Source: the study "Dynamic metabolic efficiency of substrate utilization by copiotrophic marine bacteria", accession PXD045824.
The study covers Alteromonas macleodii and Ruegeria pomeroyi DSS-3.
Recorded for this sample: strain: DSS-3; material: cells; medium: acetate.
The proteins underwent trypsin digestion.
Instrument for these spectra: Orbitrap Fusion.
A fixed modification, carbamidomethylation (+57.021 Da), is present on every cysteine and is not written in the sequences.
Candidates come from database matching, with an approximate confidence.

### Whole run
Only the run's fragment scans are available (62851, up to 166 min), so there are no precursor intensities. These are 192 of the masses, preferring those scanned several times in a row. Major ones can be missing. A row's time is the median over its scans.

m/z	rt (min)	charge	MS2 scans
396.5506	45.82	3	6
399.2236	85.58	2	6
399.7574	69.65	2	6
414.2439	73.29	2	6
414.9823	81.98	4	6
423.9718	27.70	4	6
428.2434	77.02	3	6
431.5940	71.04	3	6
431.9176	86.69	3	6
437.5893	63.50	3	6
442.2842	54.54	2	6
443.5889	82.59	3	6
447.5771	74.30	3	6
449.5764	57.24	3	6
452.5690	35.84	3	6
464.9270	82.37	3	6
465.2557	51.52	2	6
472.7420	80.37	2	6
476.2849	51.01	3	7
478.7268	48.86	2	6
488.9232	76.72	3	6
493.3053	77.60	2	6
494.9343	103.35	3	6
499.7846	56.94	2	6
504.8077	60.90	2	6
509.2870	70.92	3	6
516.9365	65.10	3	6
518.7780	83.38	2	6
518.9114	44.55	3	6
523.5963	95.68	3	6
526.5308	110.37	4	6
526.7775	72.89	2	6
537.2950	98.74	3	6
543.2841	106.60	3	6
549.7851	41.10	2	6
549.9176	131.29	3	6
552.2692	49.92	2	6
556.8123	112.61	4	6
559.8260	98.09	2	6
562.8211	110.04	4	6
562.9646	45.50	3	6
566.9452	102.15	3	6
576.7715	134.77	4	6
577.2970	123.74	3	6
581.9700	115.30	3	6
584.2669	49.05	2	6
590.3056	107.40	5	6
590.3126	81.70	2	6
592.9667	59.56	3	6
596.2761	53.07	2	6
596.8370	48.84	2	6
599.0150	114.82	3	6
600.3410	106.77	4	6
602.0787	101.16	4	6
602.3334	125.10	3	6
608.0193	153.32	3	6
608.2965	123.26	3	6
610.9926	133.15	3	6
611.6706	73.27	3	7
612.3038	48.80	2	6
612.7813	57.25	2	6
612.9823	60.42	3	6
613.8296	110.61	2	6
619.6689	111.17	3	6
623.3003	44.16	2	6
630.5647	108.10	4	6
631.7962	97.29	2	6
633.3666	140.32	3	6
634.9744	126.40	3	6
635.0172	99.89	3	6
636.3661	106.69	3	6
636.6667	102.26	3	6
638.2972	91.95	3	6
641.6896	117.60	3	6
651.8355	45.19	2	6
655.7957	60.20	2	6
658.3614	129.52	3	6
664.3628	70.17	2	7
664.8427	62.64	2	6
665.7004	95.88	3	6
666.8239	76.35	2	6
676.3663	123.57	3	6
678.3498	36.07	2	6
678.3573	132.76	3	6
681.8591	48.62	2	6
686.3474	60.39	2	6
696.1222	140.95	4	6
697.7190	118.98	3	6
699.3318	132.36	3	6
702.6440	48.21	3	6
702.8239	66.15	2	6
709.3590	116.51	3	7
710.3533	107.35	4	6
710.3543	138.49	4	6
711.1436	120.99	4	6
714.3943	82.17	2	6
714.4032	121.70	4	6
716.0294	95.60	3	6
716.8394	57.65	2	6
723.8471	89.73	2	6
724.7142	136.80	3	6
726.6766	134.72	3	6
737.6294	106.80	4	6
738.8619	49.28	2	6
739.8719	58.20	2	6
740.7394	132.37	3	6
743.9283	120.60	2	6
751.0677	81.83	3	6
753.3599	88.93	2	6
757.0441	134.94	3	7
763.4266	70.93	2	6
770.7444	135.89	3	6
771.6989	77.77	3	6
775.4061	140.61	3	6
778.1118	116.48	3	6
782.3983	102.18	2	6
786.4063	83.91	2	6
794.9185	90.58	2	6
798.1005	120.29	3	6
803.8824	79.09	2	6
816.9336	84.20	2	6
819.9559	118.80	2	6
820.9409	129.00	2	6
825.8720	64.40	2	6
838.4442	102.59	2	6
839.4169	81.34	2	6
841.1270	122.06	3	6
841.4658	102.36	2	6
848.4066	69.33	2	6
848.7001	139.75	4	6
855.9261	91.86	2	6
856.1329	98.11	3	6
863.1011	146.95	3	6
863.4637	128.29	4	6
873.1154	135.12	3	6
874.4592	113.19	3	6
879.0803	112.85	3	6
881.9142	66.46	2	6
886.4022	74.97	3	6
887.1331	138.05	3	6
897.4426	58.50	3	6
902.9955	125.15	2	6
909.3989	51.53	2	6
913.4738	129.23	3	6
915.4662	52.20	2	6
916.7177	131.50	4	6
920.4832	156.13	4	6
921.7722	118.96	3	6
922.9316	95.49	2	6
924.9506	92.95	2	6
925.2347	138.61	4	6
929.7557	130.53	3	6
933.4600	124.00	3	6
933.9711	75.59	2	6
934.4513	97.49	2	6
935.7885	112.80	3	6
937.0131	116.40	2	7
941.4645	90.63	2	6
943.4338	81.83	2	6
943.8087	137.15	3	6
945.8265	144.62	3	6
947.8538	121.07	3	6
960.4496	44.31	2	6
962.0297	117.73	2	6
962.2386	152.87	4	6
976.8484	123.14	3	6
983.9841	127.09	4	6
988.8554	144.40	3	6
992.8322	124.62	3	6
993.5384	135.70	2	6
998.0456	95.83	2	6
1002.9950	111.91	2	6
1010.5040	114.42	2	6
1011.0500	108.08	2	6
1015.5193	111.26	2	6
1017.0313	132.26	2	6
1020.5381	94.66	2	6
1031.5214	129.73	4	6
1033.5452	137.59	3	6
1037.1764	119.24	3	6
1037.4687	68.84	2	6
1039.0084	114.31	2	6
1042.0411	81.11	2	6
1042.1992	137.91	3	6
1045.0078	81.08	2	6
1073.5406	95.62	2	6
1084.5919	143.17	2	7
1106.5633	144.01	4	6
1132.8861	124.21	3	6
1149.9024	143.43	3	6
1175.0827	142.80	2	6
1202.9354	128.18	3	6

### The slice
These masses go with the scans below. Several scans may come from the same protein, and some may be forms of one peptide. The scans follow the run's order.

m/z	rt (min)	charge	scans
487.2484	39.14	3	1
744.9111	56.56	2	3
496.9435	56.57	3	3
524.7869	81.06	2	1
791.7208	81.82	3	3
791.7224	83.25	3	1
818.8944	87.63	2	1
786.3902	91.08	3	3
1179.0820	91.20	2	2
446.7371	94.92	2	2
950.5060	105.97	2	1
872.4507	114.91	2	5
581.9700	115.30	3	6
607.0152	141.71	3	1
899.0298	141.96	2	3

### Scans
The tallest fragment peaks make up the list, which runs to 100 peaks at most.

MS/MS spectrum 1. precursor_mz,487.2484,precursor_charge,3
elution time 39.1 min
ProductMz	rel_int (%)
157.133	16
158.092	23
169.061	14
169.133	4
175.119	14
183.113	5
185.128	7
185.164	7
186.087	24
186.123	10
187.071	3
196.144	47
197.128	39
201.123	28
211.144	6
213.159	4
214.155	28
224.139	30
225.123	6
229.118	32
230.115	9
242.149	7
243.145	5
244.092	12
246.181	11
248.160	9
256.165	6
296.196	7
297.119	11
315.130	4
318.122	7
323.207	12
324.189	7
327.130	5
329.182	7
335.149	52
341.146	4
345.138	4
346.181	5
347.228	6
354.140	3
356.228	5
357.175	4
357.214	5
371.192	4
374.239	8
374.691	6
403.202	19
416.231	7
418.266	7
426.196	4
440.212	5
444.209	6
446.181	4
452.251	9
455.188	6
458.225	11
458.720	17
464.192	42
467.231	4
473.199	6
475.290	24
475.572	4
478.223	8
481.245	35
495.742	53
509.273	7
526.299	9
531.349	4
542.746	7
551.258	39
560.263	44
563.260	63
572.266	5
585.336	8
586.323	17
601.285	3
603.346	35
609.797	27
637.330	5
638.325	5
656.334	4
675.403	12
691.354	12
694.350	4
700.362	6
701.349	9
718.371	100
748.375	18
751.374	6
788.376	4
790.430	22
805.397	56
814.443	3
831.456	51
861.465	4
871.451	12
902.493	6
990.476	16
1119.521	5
Peptide: QLVEGQGGKVECR
Conf.: 99%
Peak identities:
158.092,y1-NH3
169.061,EG-H2O internal
175.119,y1
185.164,LV-CO internal
186.087,GQ internal
186.123,GK internal
187.071,EG internal
201.123,VE-CO internal
213.159,LV internal
214.155,a2
224.139,b2-H2O
225.123,b2-NH3
229.118,VE internal
242.149,b2
243.145,GGK internal
297.119,EGQ-H2O internal
315.130,EGQ internal
318.122,y2-NH3
323.207,b3-H2O
324.189,b3-NH3
335.149,y2
346.181,y5++
357.214,KVE internal
374.691,y6++
403.202,y7++
446.181,y3-H2O
452.251,b4-H2O
458.225,y8-H2O++
458.720,y8-NH3++
464.192,y3
467.231,y8++
481.245,precursor-H2O+++
495.742,y9++
509.273,b5-H2O
551.258,y10-H2O++
560.263,y10++
563.260,y4
601.285,y11-NH3++
609.797,y11++
637.330,b6-H2O
691.354,y5
694.350,b7-H2O
748.375,y6
751.374,b8-H2O
788.376,y7-NH3
805.397,y7
990.476,y9
1119.521,y10

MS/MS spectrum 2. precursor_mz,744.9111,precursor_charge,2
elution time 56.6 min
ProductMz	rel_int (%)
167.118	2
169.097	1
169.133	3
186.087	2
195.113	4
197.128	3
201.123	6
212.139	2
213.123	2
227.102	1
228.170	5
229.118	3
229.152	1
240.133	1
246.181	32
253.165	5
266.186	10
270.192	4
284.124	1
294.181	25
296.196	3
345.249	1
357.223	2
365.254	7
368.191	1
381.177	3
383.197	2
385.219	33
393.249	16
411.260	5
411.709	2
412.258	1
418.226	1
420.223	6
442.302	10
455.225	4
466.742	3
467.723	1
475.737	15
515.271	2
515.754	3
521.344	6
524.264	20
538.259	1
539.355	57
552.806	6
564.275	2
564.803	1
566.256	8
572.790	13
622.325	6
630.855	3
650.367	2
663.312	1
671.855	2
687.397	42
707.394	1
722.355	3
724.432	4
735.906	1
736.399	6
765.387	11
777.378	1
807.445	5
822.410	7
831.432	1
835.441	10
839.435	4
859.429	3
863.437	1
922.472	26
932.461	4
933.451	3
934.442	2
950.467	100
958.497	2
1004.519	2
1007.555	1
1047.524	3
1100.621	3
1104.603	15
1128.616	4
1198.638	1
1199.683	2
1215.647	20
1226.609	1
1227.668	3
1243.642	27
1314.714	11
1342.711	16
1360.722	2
Peptide: DLRPGPEGQPPVVK
Conf.: 99%
Peak identities:
167.118,PP-CO internal
169.133,PV-CO internal
186.087,GQ internal
195.113,PP internal
197.128,PV internal
201.123,a2
227.102,PE internal
228.170,y2-H2O
229.118,b2
229.152,y2-NH3
246.181,y2
270.192,LR internal
284.124,GPE internal
294.181,PPV internal
296.196,PVV internal
345.249,y3
357.223,a3
368.191,b3-NH3
381.177,PGPE internal
383.197,b7++
385.219,b3
393.249,PPVV internal
411.709,b8++
442.302,y4
475.737,b9++
515.754,b10-NH3++
524.264,b10++
539.355,y5
552.806,y11++
564.275,b11-NH3++
566.256,PGPEGQ internal
572.790,b11++
622.325,b12++
630.855,y12++
671.855,b13++
687.397,y13++
724.432,y7
735.906,precursor-H2O++
736.399,precursor-NH3++
765.387,b7
822.410,b8
922.472,a9
932.461,b9-H2O
950.467,b9
1007.555,y10
1047.524,b10
1104.603,y11
1215.647,a12
1226.609,b12-NH3
1243.642,b12
1314.714,a13
1342.711,b13

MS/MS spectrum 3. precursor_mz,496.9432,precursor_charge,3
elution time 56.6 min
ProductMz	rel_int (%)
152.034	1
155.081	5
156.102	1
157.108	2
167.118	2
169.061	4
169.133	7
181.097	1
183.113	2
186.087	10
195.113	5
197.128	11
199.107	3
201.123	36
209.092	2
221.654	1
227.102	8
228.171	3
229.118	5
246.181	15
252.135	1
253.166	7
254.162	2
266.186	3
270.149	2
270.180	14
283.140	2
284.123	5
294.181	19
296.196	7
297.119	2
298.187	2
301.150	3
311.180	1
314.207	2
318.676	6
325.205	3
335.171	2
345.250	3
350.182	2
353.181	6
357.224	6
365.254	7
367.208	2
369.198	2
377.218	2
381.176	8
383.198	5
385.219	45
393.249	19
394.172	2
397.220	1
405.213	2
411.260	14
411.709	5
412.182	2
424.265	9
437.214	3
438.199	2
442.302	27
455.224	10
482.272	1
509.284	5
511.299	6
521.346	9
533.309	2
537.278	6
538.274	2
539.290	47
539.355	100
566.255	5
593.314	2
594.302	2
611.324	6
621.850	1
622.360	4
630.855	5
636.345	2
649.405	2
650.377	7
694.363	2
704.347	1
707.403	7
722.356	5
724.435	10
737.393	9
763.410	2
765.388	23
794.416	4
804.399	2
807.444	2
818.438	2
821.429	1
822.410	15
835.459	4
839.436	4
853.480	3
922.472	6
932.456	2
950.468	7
The same neutral mass as scan 2, at another charge and at about the same time. The peaks in common include scan 2's b8++, b9, y2, y3, y4, y5, y7 and y12++.
Peptide: DLRPGPEGQPPVVK
Conf.: 99%
Peak identities:
155.081,PG internal
167.118,PP-CO internal
169.133,PV-CO internal
186.087,GQ internal
195.113,PP internal
197.128,PV internal
199.107,PE-CO internal
201.123,a2
209.092,PE-H2O internal
221.654,y4++
227.102,PE internal
228.171,y2-H2O
229.118,b2
246.181,y2
252.135,PGP internal
254.162,RP internal
270.149,b5++
270.180,y5++
283.140,GQP internal
284.123,GPE internal
294.181,PPV internal
296.196,PVV internal
311.180,RPG internal
318.676,b6++
345.250,y3
357.224,a3
367.208,b3-H2O
381.176,PGPE internal
383.198,b7++
385.219,b3
393.249,PPVV internal
411.709,b8++
412.182,PEGQ internal
424.265,LRPG internal
438.199,PGPEG internal
442.302,y4
482.272,b4
511.299,a5
539.290,b5
539.355,y5
566.255,PGPEGQ internal
621.850,y12-H2O++
630.855,y12++
636.345,b6
707.403,y7-NH3
724.435,y7
737.393,a7
765.388,b7
794.416,a8
804.399,b8-H2O
822.410,b8
835.459,y8-H2O
853.480,y8
922.472,a9
932.456,b9-H2O
950.468,b9

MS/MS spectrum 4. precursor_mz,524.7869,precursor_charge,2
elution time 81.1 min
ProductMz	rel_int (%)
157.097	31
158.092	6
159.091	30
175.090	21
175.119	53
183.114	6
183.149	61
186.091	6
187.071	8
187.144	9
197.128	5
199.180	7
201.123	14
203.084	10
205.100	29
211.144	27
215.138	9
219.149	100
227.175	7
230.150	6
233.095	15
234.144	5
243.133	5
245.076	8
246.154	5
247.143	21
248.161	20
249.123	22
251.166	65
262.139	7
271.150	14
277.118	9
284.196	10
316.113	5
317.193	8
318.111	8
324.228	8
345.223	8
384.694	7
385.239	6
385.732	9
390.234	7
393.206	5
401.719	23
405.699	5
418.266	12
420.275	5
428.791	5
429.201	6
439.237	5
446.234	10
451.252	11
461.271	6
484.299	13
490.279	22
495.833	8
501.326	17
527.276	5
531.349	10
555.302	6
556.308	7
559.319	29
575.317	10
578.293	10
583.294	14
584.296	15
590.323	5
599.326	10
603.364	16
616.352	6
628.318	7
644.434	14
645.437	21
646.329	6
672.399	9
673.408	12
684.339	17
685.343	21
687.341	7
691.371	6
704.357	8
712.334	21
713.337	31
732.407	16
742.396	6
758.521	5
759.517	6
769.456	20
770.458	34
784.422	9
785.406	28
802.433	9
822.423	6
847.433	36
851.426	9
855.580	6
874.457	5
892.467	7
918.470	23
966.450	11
Peptide: FVWDGLRR
Conf.: 95%
Peak identities:
158.092,y1-NH3
159.091,imm. W
175.119,y1
219.149,a2
247.143,b2
251.166,y4++
393.206,y6-NH3++
401.719,y6++
451.252,y7++
484.299,y4-NH3
501.326,y4
599.326,y5-NH3
616.352,y5
784.422,y6-H2O
785.406,y6-NH3
802.433,y6
874.457,b7
Probable second peptide in the scan: FEPILEAAR, charge 2, m/z 523.29; its peaks: y2 246.154, b2 277.118, y3 317.193, y4 446.234, y5 559.319, y6 672.399, y7 769.456

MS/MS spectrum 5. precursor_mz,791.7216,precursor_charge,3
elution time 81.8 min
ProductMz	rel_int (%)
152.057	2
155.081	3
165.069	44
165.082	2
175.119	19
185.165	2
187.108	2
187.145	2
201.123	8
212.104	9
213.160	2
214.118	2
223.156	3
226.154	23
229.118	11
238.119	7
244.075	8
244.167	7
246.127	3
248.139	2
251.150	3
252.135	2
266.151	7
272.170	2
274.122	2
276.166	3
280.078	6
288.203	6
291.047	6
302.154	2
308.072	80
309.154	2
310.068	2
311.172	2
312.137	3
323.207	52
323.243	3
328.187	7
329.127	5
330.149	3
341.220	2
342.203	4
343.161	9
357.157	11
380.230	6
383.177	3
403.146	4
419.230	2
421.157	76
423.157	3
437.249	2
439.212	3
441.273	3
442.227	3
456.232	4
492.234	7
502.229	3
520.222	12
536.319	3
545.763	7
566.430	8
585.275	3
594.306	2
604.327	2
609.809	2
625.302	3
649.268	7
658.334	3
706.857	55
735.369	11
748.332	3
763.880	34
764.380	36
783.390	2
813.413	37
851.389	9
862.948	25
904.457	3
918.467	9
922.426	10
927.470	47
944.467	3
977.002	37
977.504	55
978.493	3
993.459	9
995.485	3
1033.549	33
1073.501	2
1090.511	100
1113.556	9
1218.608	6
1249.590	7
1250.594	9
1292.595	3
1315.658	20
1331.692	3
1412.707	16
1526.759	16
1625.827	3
Peptide: M(ox)CLVEVVGGPPKPAASCAMQVR
Conf.: 99%
Peak identities:
155.081,GP internal
175.119,y1
185.165,LV-CO internal
201.123,VE-CO internal
212.104,GGP internal
213.160,LV internal
214.118,VGG internal
226.154,PK internal
229.118,VE internal
244.075,b2-CH4SO
246.127,CL-CO internal
252.135,GPP internal
274.122,CL internal
280.078,a2
308.072,b2
309.154,GGPP internal
311.172,VGGP internal
323.207,PPK internal
328.187,VEV internal
342.203,LVE internal
357.157,b3-CH4SO
380.230,GPPK internal
403.146,b3-H2O
421.157,b3
441.273,LVEV internal
492.234,a4
502.229,CLVE internal
520.222,b4
545.763,y10++
604.327,y5
609.809,y11++
649.268,b5
658.334,y12++
706.857,y13++
735.369,y14++
748.332,b6
763.880,y15++
764.380,y15++ 13C
813.413,y16++
851.389,y7
862.948,y17++
918.467,y18-H2O++
922.426,y8
927.470,y18++
977.002,y19++
977.504,y19++ 13C
993.459,y9
1033.549,y20++
1090.511,y10
1113.556,y21++
1218.608,y11
1315.658,y12
1412.707,y13
1526.759,y15
1625.827,y16

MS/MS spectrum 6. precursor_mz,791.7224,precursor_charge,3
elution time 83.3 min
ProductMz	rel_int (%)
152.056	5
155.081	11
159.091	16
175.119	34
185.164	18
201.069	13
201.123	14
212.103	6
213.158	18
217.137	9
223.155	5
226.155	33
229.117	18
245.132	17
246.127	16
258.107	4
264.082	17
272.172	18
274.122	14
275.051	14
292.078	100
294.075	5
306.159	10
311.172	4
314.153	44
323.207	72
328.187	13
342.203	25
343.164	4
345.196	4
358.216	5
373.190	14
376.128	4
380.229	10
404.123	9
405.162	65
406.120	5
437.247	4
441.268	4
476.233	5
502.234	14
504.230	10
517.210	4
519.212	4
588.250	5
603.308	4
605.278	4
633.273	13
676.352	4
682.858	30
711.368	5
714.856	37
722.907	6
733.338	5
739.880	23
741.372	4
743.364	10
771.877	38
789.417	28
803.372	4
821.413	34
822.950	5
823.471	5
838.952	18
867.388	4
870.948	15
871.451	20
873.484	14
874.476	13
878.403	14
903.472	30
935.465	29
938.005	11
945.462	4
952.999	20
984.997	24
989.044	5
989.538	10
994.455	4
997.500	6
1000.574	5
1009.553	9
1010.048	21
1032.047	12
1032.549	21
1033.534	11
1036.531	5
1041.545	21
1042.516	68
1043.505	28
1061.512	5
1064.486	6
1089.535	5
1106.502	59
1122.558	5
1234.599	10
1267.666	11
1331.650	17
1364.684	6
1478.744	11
Peptide: MCLVEVVGGPPKPAASCAM(ox)QVR
Conf.: 99%
Peak identities:
155.081,GP internal
175.119,y1
185.164,LV-CO internal
201.123,VE-CO internal
212.103,GGP internal
213.158,LV internal
226.155,PK internal
229.117,VE internal
246.127,CL-CO internal
264.082,a2
274.122,CL internal
292.078,b2
311.172,VGGP internal
323.207,PPK internal
328.187,VEV internal
342.203,LVE internal
373.190,CLV internal
380.229,GPPK internal
405.162,b3
441.268,LVEV internal
476.233,a4
502.234,CLVE internal
504.230,b4
605.278,a5
633.273,b5
682.858,b13++
711.368,y14-CH4SO++
714.856,y13++
739.880,y15-CH4SO++
743.364,y14++
771.877,y15++
789.417,y16-CH4SO++
821.413,y16++
838.952,y17-CH4SO++
867.388,y7
870.948,y17++
871.451,y17++ 13C
903.472,y18-CH4SO++
935.465,y18++
945.462,b9
952.999,y19-CH4SO++
984.997,y19++
1032.549,y20-H2O++
1041.545,y20++
1042.516,b10
1106.502,y10
1234.599,y11
1267.666,b12
1331.650,y12
1364.684,b13
1478.744,y15-CH4SO

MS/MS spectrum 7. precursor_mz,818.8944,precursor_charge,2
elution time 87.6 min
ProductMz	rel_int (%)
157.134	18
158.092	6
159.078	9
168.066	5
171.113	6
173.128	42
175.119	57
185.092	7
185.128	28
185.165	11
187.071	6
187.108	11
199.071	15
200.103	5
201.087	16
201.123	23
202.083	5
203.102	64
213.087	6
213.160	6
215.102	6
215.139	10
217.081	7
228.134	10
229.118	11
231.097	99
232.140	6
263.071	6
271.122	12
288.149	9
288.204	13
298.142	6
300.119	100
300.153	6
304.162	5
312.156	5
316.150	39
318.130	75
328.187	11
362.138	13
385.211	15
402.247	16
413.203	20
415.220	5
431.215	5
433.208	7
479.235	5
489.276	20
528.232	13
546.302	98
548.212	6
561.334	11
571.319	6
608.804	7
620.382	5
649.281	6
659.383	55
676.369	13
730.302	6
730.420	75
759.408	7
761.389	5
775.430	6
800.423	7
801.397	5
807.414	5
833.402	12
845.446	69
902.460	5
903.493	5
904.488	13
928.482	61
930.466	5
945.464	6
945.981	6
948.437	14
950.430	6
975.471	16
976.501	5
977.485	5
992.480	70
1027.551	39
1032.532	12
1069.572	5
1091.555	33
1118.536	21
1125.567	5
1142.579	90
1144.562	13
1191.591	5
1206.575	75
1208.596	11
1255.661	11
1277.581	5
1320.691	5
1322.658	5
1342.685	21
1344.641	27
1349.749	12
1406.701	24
Peptide: TESIDVM(ox)DALGSNIR
Conf.: 99%
Peak identities:
157.134,AL-CO internal
158.092,y1-NH3
159.078,DA-CO internal
171.113,LG internal
173.128,SI-CO internal
175.119,y1
185.128,AL internal
187.071,DA internal
187.108,DV-CO internal
199.071,ES-H2O internal
201.123,SI internal
202.083,SN internal
203.102,a2
213.087,b2-H2O
215.102,DV internal
217.081,ES internal
228.134,NI internal
229.118,ID internal
231.097,b2
263.071,M(ox)D internal
288.204,y2
298.142,SID-H2O internal
300.119,b3-H2O
300.153,DAL internal
316.150,SID internal
318.130,b3
328.187,IDV internal
362.138,DVM(ox) internal
402.247,y3
413.203,b4-H2O
415.220,SIDV internal
431.215,b4
489.276,y4
528.232,b5-H2O
546.302,y5
659.383,y6
730.420,y7
845.446,y8
928.482,y9-CH4SO
992.480,y9
1027.551,y10-CH4SO
1091.555,y10
1142.579,y11-CH4SO
1206.575,y11
1255.661,y12-CH4SO
1406.701,y13

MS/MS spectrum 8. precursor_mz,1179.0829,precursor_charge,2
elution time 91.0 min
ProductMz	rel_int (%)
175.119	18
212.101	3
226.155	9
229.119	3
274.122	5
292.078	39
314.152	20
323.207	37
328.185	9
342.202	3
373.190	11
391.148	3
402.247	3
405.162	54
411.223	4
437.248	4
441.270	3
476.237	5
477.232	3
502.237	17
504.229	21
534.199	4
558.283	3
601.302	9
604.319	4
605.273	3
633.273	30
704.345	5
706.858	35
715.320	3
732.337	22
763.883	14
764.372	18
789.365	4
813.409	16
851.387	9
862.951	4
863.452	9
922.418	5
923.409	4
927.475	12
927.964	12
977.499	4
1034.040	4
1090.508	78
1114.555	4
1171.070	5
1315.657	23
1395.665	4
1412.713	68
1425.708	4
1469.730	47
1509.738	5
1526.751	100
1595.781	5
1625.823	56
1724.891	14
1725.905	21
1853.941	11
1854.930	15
Against scan 5, this peptide measures about 15.99 Da lighter. Recurring here: that scan's y13, y13++, y15, y15++, y16, y16++, y17++ and y18++. Shifted by that mass: that scan's b2 to 292.078, b3 to 405.162, b4 to 504.229, b5 to 633.273, b6 to 732.337.
Peptide: MCLVEVVGGPPKPAASCAMQVR
Conf.: 99%
Peak identities:
175.119,y1
212.101,GGP internal
226.155,PK internal
229.119,VE internal
274.122,CL internal
292.078,b2
323.207,PPK internal
328.185,VEV internal
342.202,LVE internal
373.190,CLV internal
402.247,y3
405.162,b3
441.270,LVEV internal
476.237,a4
504.229,b4
604.319,y5
605.273,a5
633.273,b5
704.345,a6
706.858,y13++
732.337,b6
763.883,y15++
813.409,y16++
851.387,y7
862.951,y17++
922.418,y8
927.475,y18++
1090.508,y10
1315.657,y12
1412.713,y13
1469.730,y14
1509.738,y15-NH3
1526.751,y15
1625.823,y16
1724.891,y17
1725.905,y17 13C
1853.941,y18
1854.930,y18 13C

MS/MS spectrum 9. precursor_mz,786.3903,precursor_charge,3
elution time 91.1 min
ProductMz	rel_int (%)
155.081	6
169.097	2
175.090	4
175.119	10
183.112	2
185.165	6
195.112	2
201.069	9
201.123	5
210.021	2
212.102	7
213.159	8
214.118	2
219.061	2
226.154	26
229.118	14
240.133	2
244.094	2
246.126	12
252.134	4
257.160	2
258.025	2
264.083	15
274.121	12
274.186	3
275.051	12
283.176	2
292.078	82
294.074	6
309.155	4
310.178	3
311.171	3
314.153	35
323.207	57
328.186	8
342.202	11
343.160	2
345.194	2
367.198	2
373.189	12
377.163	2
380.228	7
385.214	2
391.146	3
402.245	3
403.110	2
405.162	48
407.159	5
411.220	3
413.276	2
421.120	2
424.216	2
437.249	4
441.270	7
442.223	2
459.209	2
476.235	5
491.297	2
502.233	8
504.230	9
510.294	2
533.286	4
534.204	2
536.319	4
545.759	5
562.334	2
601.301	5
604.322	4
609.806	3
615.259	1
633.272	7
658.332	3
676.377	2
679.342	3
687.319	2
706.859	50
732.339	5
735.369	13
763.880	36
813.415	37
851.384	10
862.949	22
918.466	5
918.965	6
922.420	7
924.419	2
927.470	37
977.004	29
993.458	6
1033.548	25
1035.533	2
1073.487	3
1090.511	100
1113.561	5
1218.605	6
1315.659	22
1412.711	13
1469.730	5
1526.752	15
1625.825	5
The same neutral mass as scan 8, in a different charge state and at about the same time. The peaks in common include scan 8's y13++, y14, y15, y15++, y16, y16++, y17++ and y18++.
Peptide: MCLVEVVGGPPKPAASCAMQVR
Conf.: 99%
Peak identities:
155.081,GP internal
169.097,PA internal
175.119,y1
185.165,LV-CO internal
195.112,PP internal
201.123,VE-CO internal
212.102,GGP internal
213.159,LV internal
214.118,VGG internal
226.154,PK internal
229.118,VE internal
240.133,PAA internal
246.126,CL-CO internal
252.134,GPP internal
257.160,y2-NH3
264.083,a2
274.121,CL internal
274.186,y2
292.078,b2
309.155,GGPP internal
310.178,VEV-H2O internal
311.171,VGGP internal
323.207,PPK internal
328.186,VEV internal
342.202,LVE internal
373.189,CLV internal
377.163,a3
380.228,GPPK internal
385.214,y3-NH3
402.245,y3
405.162,b3
441.270,LVEV internal
476.235,a4
491.297,PPKPA internal
502.233,CLVE internal
504.230,b4
533.286,y4
545.759,y10++
562.334,PPKPAA internal
604.322,y5
609.806,y11++
615.259,b5-H2O
633.272,b5
658.332,y12++
706.859,y13++
732.339,b6
735.369,y14++
763.880,y15++
813.415,y16++
851.384,y7
862.949,y17++
918.466,y18-H2O++
918.965,y18-NH3++
922.420,y8
927.470,y18++
977.004,y19++
993.458,y9
1033.548,y20++
1073.487,y10-NH3
1090.511,y10
1113.561,y21++
1218.605,y11
1315.659,y12
1412.711,y13
1469.730,y14
1526.752,y15
1625.825,y16

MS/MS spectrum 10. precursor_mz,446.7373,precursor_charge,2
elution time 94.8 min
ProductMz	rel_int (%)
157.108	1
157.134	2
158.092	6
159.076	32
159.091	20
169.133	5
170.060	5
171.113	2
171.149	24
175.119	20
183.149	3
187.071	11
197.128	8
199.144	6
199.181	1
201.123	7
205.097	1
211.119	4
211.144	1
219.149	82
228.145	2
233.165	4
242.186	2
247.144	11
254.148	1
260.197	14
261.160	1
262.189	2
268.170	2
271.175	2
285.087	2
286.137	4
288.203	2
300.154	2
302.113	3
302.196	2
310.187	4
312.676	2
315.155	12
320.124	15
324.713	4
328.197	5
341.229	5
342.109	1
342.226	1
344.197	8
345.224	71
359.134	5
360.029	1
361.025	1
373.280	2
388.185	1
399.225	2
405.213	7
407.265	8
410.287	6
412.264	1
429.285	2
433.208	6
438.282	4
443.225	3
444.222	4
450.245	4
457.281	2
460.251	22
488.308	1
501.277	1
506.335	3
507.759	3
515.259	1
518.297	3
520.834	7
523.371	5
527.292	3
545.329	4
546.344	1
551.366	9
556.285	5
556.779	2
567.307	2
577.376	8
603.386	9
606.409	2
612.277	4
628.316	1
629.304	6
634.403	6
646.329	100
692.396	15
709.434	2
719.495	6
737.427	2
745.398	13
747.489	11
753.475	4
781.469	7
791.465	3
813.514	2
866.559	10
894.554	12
Against scan 4, the neutral mass is about 156.10 Da lighter. Shared peaks include that scan's b2 and y1. Shifted by that mass: scan 4's y4 to 345.224 (y3 here), y5 to 460.251 (y4 here), y6 to 646.329 (y5 here).
Peptide: FVWDGLR
Conf.: 99%
Peak identities:
157.108,y1-H2O
158.092,y1-NH3
159.091,imm. W
171.113,GL internal
175.119,y1
219.149,a2
247.144,b2
271.175,y2-NH3
286.137,DGL internal
288.203,y2
302.113,WD internal
315.155,y5-NH3++
328.197,y3-NH3
345.224,y3
359.134,WDG internal
443.225,y4-NH3
460.251,y4
628.316,y5-H2O
629.304,y5-NH3
646.329,y5
745.398,y6
Probable second peptide in the scan: DALARPIPVFLK, charge 3, m/z 447.27; its peaks: b2 187.071, y2 260.197, b3 300.154, y3 407.265, y4 506.335, b5 527.292, y5 603.386, b7 737.427

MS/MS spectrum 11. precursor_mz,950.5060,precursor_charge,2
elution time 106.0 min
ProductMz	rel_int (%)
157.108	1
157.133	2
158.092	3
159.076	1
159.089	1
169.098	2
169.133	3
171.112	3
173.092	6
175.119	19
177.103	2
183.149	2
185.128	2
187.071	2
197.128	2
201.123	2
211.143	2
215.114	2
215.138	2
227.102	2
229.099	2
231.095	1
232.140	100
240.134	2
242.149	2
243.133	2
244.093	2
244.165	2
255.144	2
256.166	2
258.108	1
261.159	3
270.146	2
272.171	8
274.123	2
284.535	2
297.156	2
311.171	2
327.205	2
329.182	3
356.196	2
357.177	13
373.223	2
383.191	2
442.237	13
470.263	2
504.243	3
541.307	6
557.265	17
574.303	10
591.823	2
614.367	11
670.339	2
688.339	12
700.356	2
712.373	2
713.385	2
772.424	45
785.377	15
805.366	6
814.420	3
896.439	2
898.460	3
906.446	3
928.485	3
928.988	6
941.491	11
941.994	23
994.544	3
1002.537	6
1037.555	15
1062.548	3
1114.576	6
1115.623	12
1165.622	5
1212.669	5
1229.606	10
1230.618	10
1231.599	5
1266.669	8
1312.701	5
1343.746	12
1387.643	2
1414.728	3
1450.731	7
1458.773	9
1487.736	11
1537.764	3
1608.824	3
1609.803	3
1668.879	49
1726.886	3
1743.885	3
Peptide: LGADLFTQPIRPMIDGR
Conf.: 90%
Peak identities:
157.108,y1-H2O
158.092,y1-NH3
159.076,AD-CO internal
171.112,b2
175.119,y1
183.149,PI-CO internal
187.071,AD internal
211.143,PI internal
215.114,y2-NH3
229.099,PM internal
232.140,y2
242.149,b3
244.093,GAD internal
261.159,LF internal
329.182,a4
357.177,b4
442.237,y4-H2O
470.263,b5
591.823,y10++
670.339,y6-H2O
688.339,y6
700.356,b7-H2O
712.373,b13-NH3++
772.424,y13++
941.491,precursor-H2O++
941.994,precursor-NH3++
1037.555,y9-NH3
1165.622,y10-NH3
1212.669,b11
1266.669,y11-NH3
1668.879,b15

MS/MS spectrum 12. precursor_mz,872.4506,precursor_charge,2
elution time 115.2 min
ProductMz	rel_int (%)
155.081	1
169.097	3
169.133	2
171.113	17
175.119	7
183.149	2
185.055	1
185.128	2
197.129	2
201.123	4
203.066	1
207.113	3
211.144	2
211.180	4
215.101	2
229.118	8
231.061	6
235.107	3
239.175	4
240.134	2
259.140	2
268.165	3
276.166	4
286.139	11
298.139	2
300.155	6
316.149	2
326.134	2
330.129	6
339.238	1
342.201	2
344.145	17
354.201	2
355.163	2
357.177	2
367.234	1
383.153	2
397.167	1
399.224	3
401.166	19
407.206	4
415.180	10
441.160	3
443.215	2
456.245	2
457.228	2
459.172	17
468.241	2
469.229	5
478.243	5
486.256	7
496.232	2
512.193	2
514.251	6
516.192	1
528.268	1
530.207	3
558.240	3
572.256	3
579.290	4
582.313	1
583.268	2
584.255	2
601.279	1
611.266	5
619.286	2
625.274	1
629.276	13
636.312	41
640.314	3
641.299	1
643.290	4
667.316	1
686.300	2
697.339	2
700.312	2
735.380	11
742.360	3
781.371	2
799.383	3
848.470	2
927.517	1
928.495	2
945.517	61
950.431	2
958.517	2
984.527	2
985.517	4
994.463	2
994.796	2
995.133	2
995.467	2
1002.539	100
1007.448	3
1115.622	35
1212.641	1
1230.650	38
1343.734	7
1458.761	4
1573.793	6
Peptide: AVDDLDLGPLVGTAMTR
Conf.: 99%
Peak identities:
155.081,GP internal
171.113,b2
175.119,y1
183.149,PL-CO internal
201.123,DL-CO internal
203.066,DD-CO internal
211.144,PL internal
215.101,VD internal
229.118,DL internal
231.061,DD internal
259.140,y2-NH3
268.165,LGP internal
276.166,y2
286.139,b3
330.129,VDD internal
342.201,LDL internal
344.145,DDL internal
367.234,GPLV internal
383.153,b4-H2O
399.224,LDLG internal
401.166,b4
407.206,y3
443.215,VDDL internal
457.228,DLDL internal
459.172,DDLD internal
478.243,y4
486.256,a5
514.251,b5
579.290,y5
601.279,a6
611.266,b6-H2O
619.286,y6-NH3
629.276,b6
636.312,y6
735.380,y7
742.360,b7
781.371,b8-H2O
799.383,b8
848.470,y8
928.495,y9-NH3
945.517,y9
984.527,y10-H2O
985.517,y10-NH3
1002.539,y10
1115.622,y11
1212.641,y12-H2O
1230.650,y12
1343.734,y13
1458.761,y14
1573.793,y15

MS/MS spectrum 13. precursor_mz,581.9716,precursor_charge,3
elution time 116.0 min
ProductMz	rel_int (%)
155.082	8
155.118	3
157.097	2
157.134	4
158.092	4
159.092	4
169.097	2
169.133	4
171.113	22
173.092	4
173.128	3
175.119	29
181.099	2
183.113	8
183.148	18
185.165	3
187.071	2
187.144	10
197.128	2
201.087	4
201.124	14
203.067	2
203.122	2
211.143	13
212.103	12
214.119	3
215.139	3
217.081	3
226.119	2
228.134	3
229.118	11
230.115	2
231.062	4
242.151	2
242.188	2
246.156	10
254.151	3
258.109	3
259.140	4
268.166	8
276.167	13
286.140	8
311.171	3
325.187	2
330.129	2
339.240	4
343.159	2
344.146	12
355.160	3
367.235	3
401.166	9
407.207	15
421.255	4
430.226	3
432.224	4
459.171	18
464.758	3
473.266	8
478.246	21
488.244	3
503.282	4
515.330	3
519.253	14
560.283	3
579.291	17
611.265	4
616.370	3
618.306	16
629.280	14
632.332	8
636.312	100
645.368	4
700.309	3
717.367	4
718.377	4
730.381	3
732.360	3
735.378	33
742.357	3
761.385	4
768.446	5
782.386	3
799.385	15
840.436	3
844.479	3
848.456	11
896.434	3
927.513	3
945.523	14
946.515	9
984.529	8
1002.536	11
The same neutral mass as scan 12, at another charge. Shared peaks include that scan's y3, y4, y5, y6, y7, y8, y9 and y10.
Peptide: AVDDLDLGPLVGTAMTR
Conf.: 99%
Peak identities:
155.082,GP internal
157.097,VG internal
158.092,y1-NH3
171.113,b2
173.092,TA internal
175.119,y1
183.148,PL-CO internal
201.124,DL-CO internal
203.067,DD-CO internal
211.143,PL internal
212.103,GTA-H2O internal
229.118,DL internal
230.115,GTA internal
231.062,DD internal
259.140,y2-NH3
268.166,LGP internal
276.167,y2
286.140,b3
330.129,VDD internal
344.146,DDL internal
367.235,GPLV internal
401.166,b4
407.207,y3
459.171,DDLD internal
473.266,y9++
478.246,y4
579.291,y5
611.265,b6-H2O
618.306,y6-H2O
629.280,b6
636.312,y6
717.367,y7-H2O
735.378,y7
742.357,b7
799.385,b8
848.456,y8
896.434,b9
927.513,y9-H2O
945.523,y9
984.529,y10-H2O
1002.536,y10

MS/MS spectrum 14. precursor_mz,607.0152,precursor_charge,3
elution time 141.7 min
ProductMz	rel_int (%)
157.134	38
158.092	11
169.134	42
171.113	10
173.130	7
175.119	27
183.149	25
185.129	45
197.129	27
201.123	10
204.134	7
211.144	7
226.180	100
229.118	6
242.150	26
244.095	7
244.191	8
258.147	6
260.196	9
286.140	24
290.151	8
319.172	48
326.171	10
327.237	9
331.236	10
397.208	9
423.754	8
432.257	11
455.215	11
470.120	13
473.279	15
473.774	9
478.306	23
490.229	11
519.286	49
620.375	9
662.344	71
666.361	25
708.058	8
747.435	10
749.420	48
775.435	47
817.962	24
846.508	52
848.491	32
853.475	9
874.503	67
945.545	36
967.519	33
Peptide: LAGLIGDLVPVEAAFALK with a sodium ion in place of a proton (+21.982 Da); the site is not settled
Conf.: 90%
Peak identities:
157.134,a2
169.134,VP-CO internal
171.113,GL internal
185.129,b2
197.129,VP internal
201.123,VE-CO internal
229.118,VE internal
242.150,b3
260.196,y2
290.151,AAF internal
326.171,PVE internal
331.236,y3
397.208,PVEA internal
473.279,y9++
478.306,y4
620.375,y6
662.344,b7
747.435,a8
749.420,y7
775.435,b8
817.962,y16++
846.508,a9
848.491,y8
853.475,y17++
874.503,b9
945.545,y9

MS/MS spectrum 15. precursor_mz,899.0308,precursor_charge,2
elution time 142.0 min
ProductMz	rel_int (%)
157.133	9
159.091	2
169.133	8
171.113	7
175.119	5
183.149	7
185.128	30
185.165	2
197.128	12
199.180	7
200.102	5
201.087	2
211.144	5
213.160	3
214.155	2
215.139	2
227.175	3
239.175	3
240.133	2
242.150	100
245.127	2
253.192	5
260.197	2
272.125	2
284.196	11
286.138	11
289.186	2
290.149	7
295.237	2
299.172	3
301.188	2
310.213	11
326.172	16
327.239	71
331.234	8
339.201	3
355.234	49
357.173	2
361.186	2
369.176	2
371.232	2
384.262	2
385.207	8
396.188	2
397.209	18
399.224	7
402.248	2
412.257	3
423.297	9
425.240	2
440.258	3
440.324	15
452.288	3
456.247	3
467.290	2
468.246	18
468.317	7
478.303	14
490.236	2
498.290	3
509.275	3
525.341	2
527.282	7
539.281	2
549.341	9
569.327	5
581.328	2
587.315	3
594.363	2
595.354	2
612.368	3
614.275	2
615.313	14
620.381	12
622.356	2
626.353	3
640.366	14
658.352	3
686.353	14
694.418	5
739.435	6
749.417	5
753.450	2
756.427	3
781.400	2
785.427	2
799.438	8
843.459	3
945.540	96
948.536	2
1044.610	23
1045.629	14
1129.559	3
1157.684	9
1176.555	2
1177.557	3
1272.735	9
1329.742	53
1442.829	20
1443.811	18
Compared with scan 14, this peptide measures about 21.98 Da lighter. Recurring here: scan 14's b2, b3, y2, y3, y4, y6, y7 and y9. Shifted by that mass: that scan's b7 to 640.366, b8 to 753.450.
Peptide: LAGLIGDLVPVEAAFALK
Conf.: 99%
Peak identities:
157.133,a2
169.133,VP-CO internal
171.113,GL internal
185.128,b2
185.165,LV-CO internal
197.128,VP internal
199.180,LI-CO internal
201.087,EA internal
213.160,LV internal
214.155,a3
227.175,LI internal
242.150,b3
260.197,y2
272.125,EAA internal
284.196,GLI internal
286.138,IGD internal
290.149,AAF internal
310.213,LVP internal
326.172,PVE internal
327.239,a4
331.234,y3
355.234,b4
361.186,AAFA internal
385.207,GDLV internal
397.209,PVEA internal
399.224,LIGD internal
425.240,DLVP internal
440.324,a5
468.246,PVEAA internal
468.317,b5
478.303,y4
525.341,b6
549.341,y5
612.368,a7
615.313,PVEAAF internal
620.381,y6
622.356,b7-H2O
640.366,b7
749.417,y7
753.450,b8
945.540,y9
1044.610,y10
1157.684,y11
1329.742,y13
1442.829,y14

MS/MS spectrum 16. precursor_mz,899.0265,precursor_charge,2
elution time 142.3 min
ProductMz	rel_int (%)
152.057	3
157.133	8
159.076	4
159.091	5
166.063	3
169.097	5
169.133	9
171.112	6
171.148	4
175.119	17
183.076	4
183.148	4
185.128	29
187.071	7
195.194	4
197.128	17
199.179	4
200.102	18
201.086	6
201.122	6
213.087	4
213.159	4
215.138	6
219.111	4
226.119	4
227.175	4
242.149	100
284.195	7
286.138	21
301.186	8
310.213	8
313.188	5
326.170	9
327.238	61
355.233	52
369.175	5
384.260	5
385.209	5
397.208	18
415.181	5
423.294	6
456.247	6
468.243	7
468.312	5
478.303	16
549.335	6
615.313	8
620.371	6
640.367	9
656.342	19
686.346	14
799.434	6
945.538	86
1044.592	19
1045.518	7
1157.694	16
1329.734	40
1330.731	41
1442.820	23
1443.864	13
The same precursor as scan 15 and at about the same time. The peaks in common include scan 15's y4, y5, y6, y9, y10, y11, y13 and y14.
Peptide: LAGLIGDLVPVEAAFALK
Conf.: 99%
Peak identities:
157.133,a2
169.133,VP-CO internal
171.112,GL internal
183.076,EA-H2O internal
185.128,b2
197.128,VP internal
199.179,LI-CO internal
201.086,EA internal
213.159,LV internal
219.111,AF internal
227.175,LI internal
242.149,b3
284.195,GLI internal
286.138,IGD internal
310.213,LVP internal
326.170,PVE internal
327.238,a4
355.233,b4
385.209,GDLV internal
397.208,PVEA internal
468.243,PVEAA internal
468.312,b5
478.303,y4
549.335,y5
615.313,PVEAAF internal
620.371,y6
640.367,b7
945.538,y9
1044.592,y10
1157.694,y11
1329.734,y13
1330.731,y13 13C
1442.820,y14

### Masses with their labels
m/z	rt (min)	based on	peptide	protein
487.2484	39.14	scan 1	QLVEGQGGKVECR	nuoG
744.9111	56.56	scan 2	DLRPGPEGQPPVVK	nuoG
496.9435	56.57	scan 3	DLRPGPEGQPPVVK	nuoG
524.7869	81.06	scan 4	FVWDGLRR	nuoG
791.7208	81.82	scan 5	M(ox)CLVEVVGGPPKPAASCAMQVR	nuoG
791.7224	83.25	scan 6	MCLVEVVGGPPKPAASCAM(ox)QVR	nuoG
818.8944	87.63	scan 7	TESIDVM(ox)DALGSNIR	nuoG
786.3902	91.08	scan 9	MCLVEVVGGPPKPAASCAMQVR	nuoG
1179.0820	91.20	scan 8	MCLVEVVGGPPKPAASCAMQVR	nuoG
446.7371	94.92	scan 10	FVWDGLR	nuoG
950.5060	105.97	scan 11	LGADLFTQPIRPMIDGR	[acyl-carrier-protein] S-malonyltransferase (Q5LVV9)
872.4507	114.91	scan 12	AVDDLDLGPLVGTAMTR	nuoG
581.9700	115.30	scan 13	AVDDLDLGPLVGTAMTR	nuoG
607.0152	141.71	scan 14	LAGLIGDLVPVEAAFALK, carrying a sodium ion in place of a proton (+21.982 Da) at an undetermined site	nuoG
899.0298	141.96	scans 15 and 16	LAGLIGDLVPVEAAFALK	nuoG

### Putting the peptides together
- Scans 1, 2, 3, 4, 5, 6, 7, 8, 9, 10, 12, 13, 14, 15 and 16: 8 peptides of NADH-quinone oxidoreductase (nuoG, Q5LPS5). These scans cover residues 50-85, 141-157, 230-244, 274-281 and 316-346 of its 674 residues.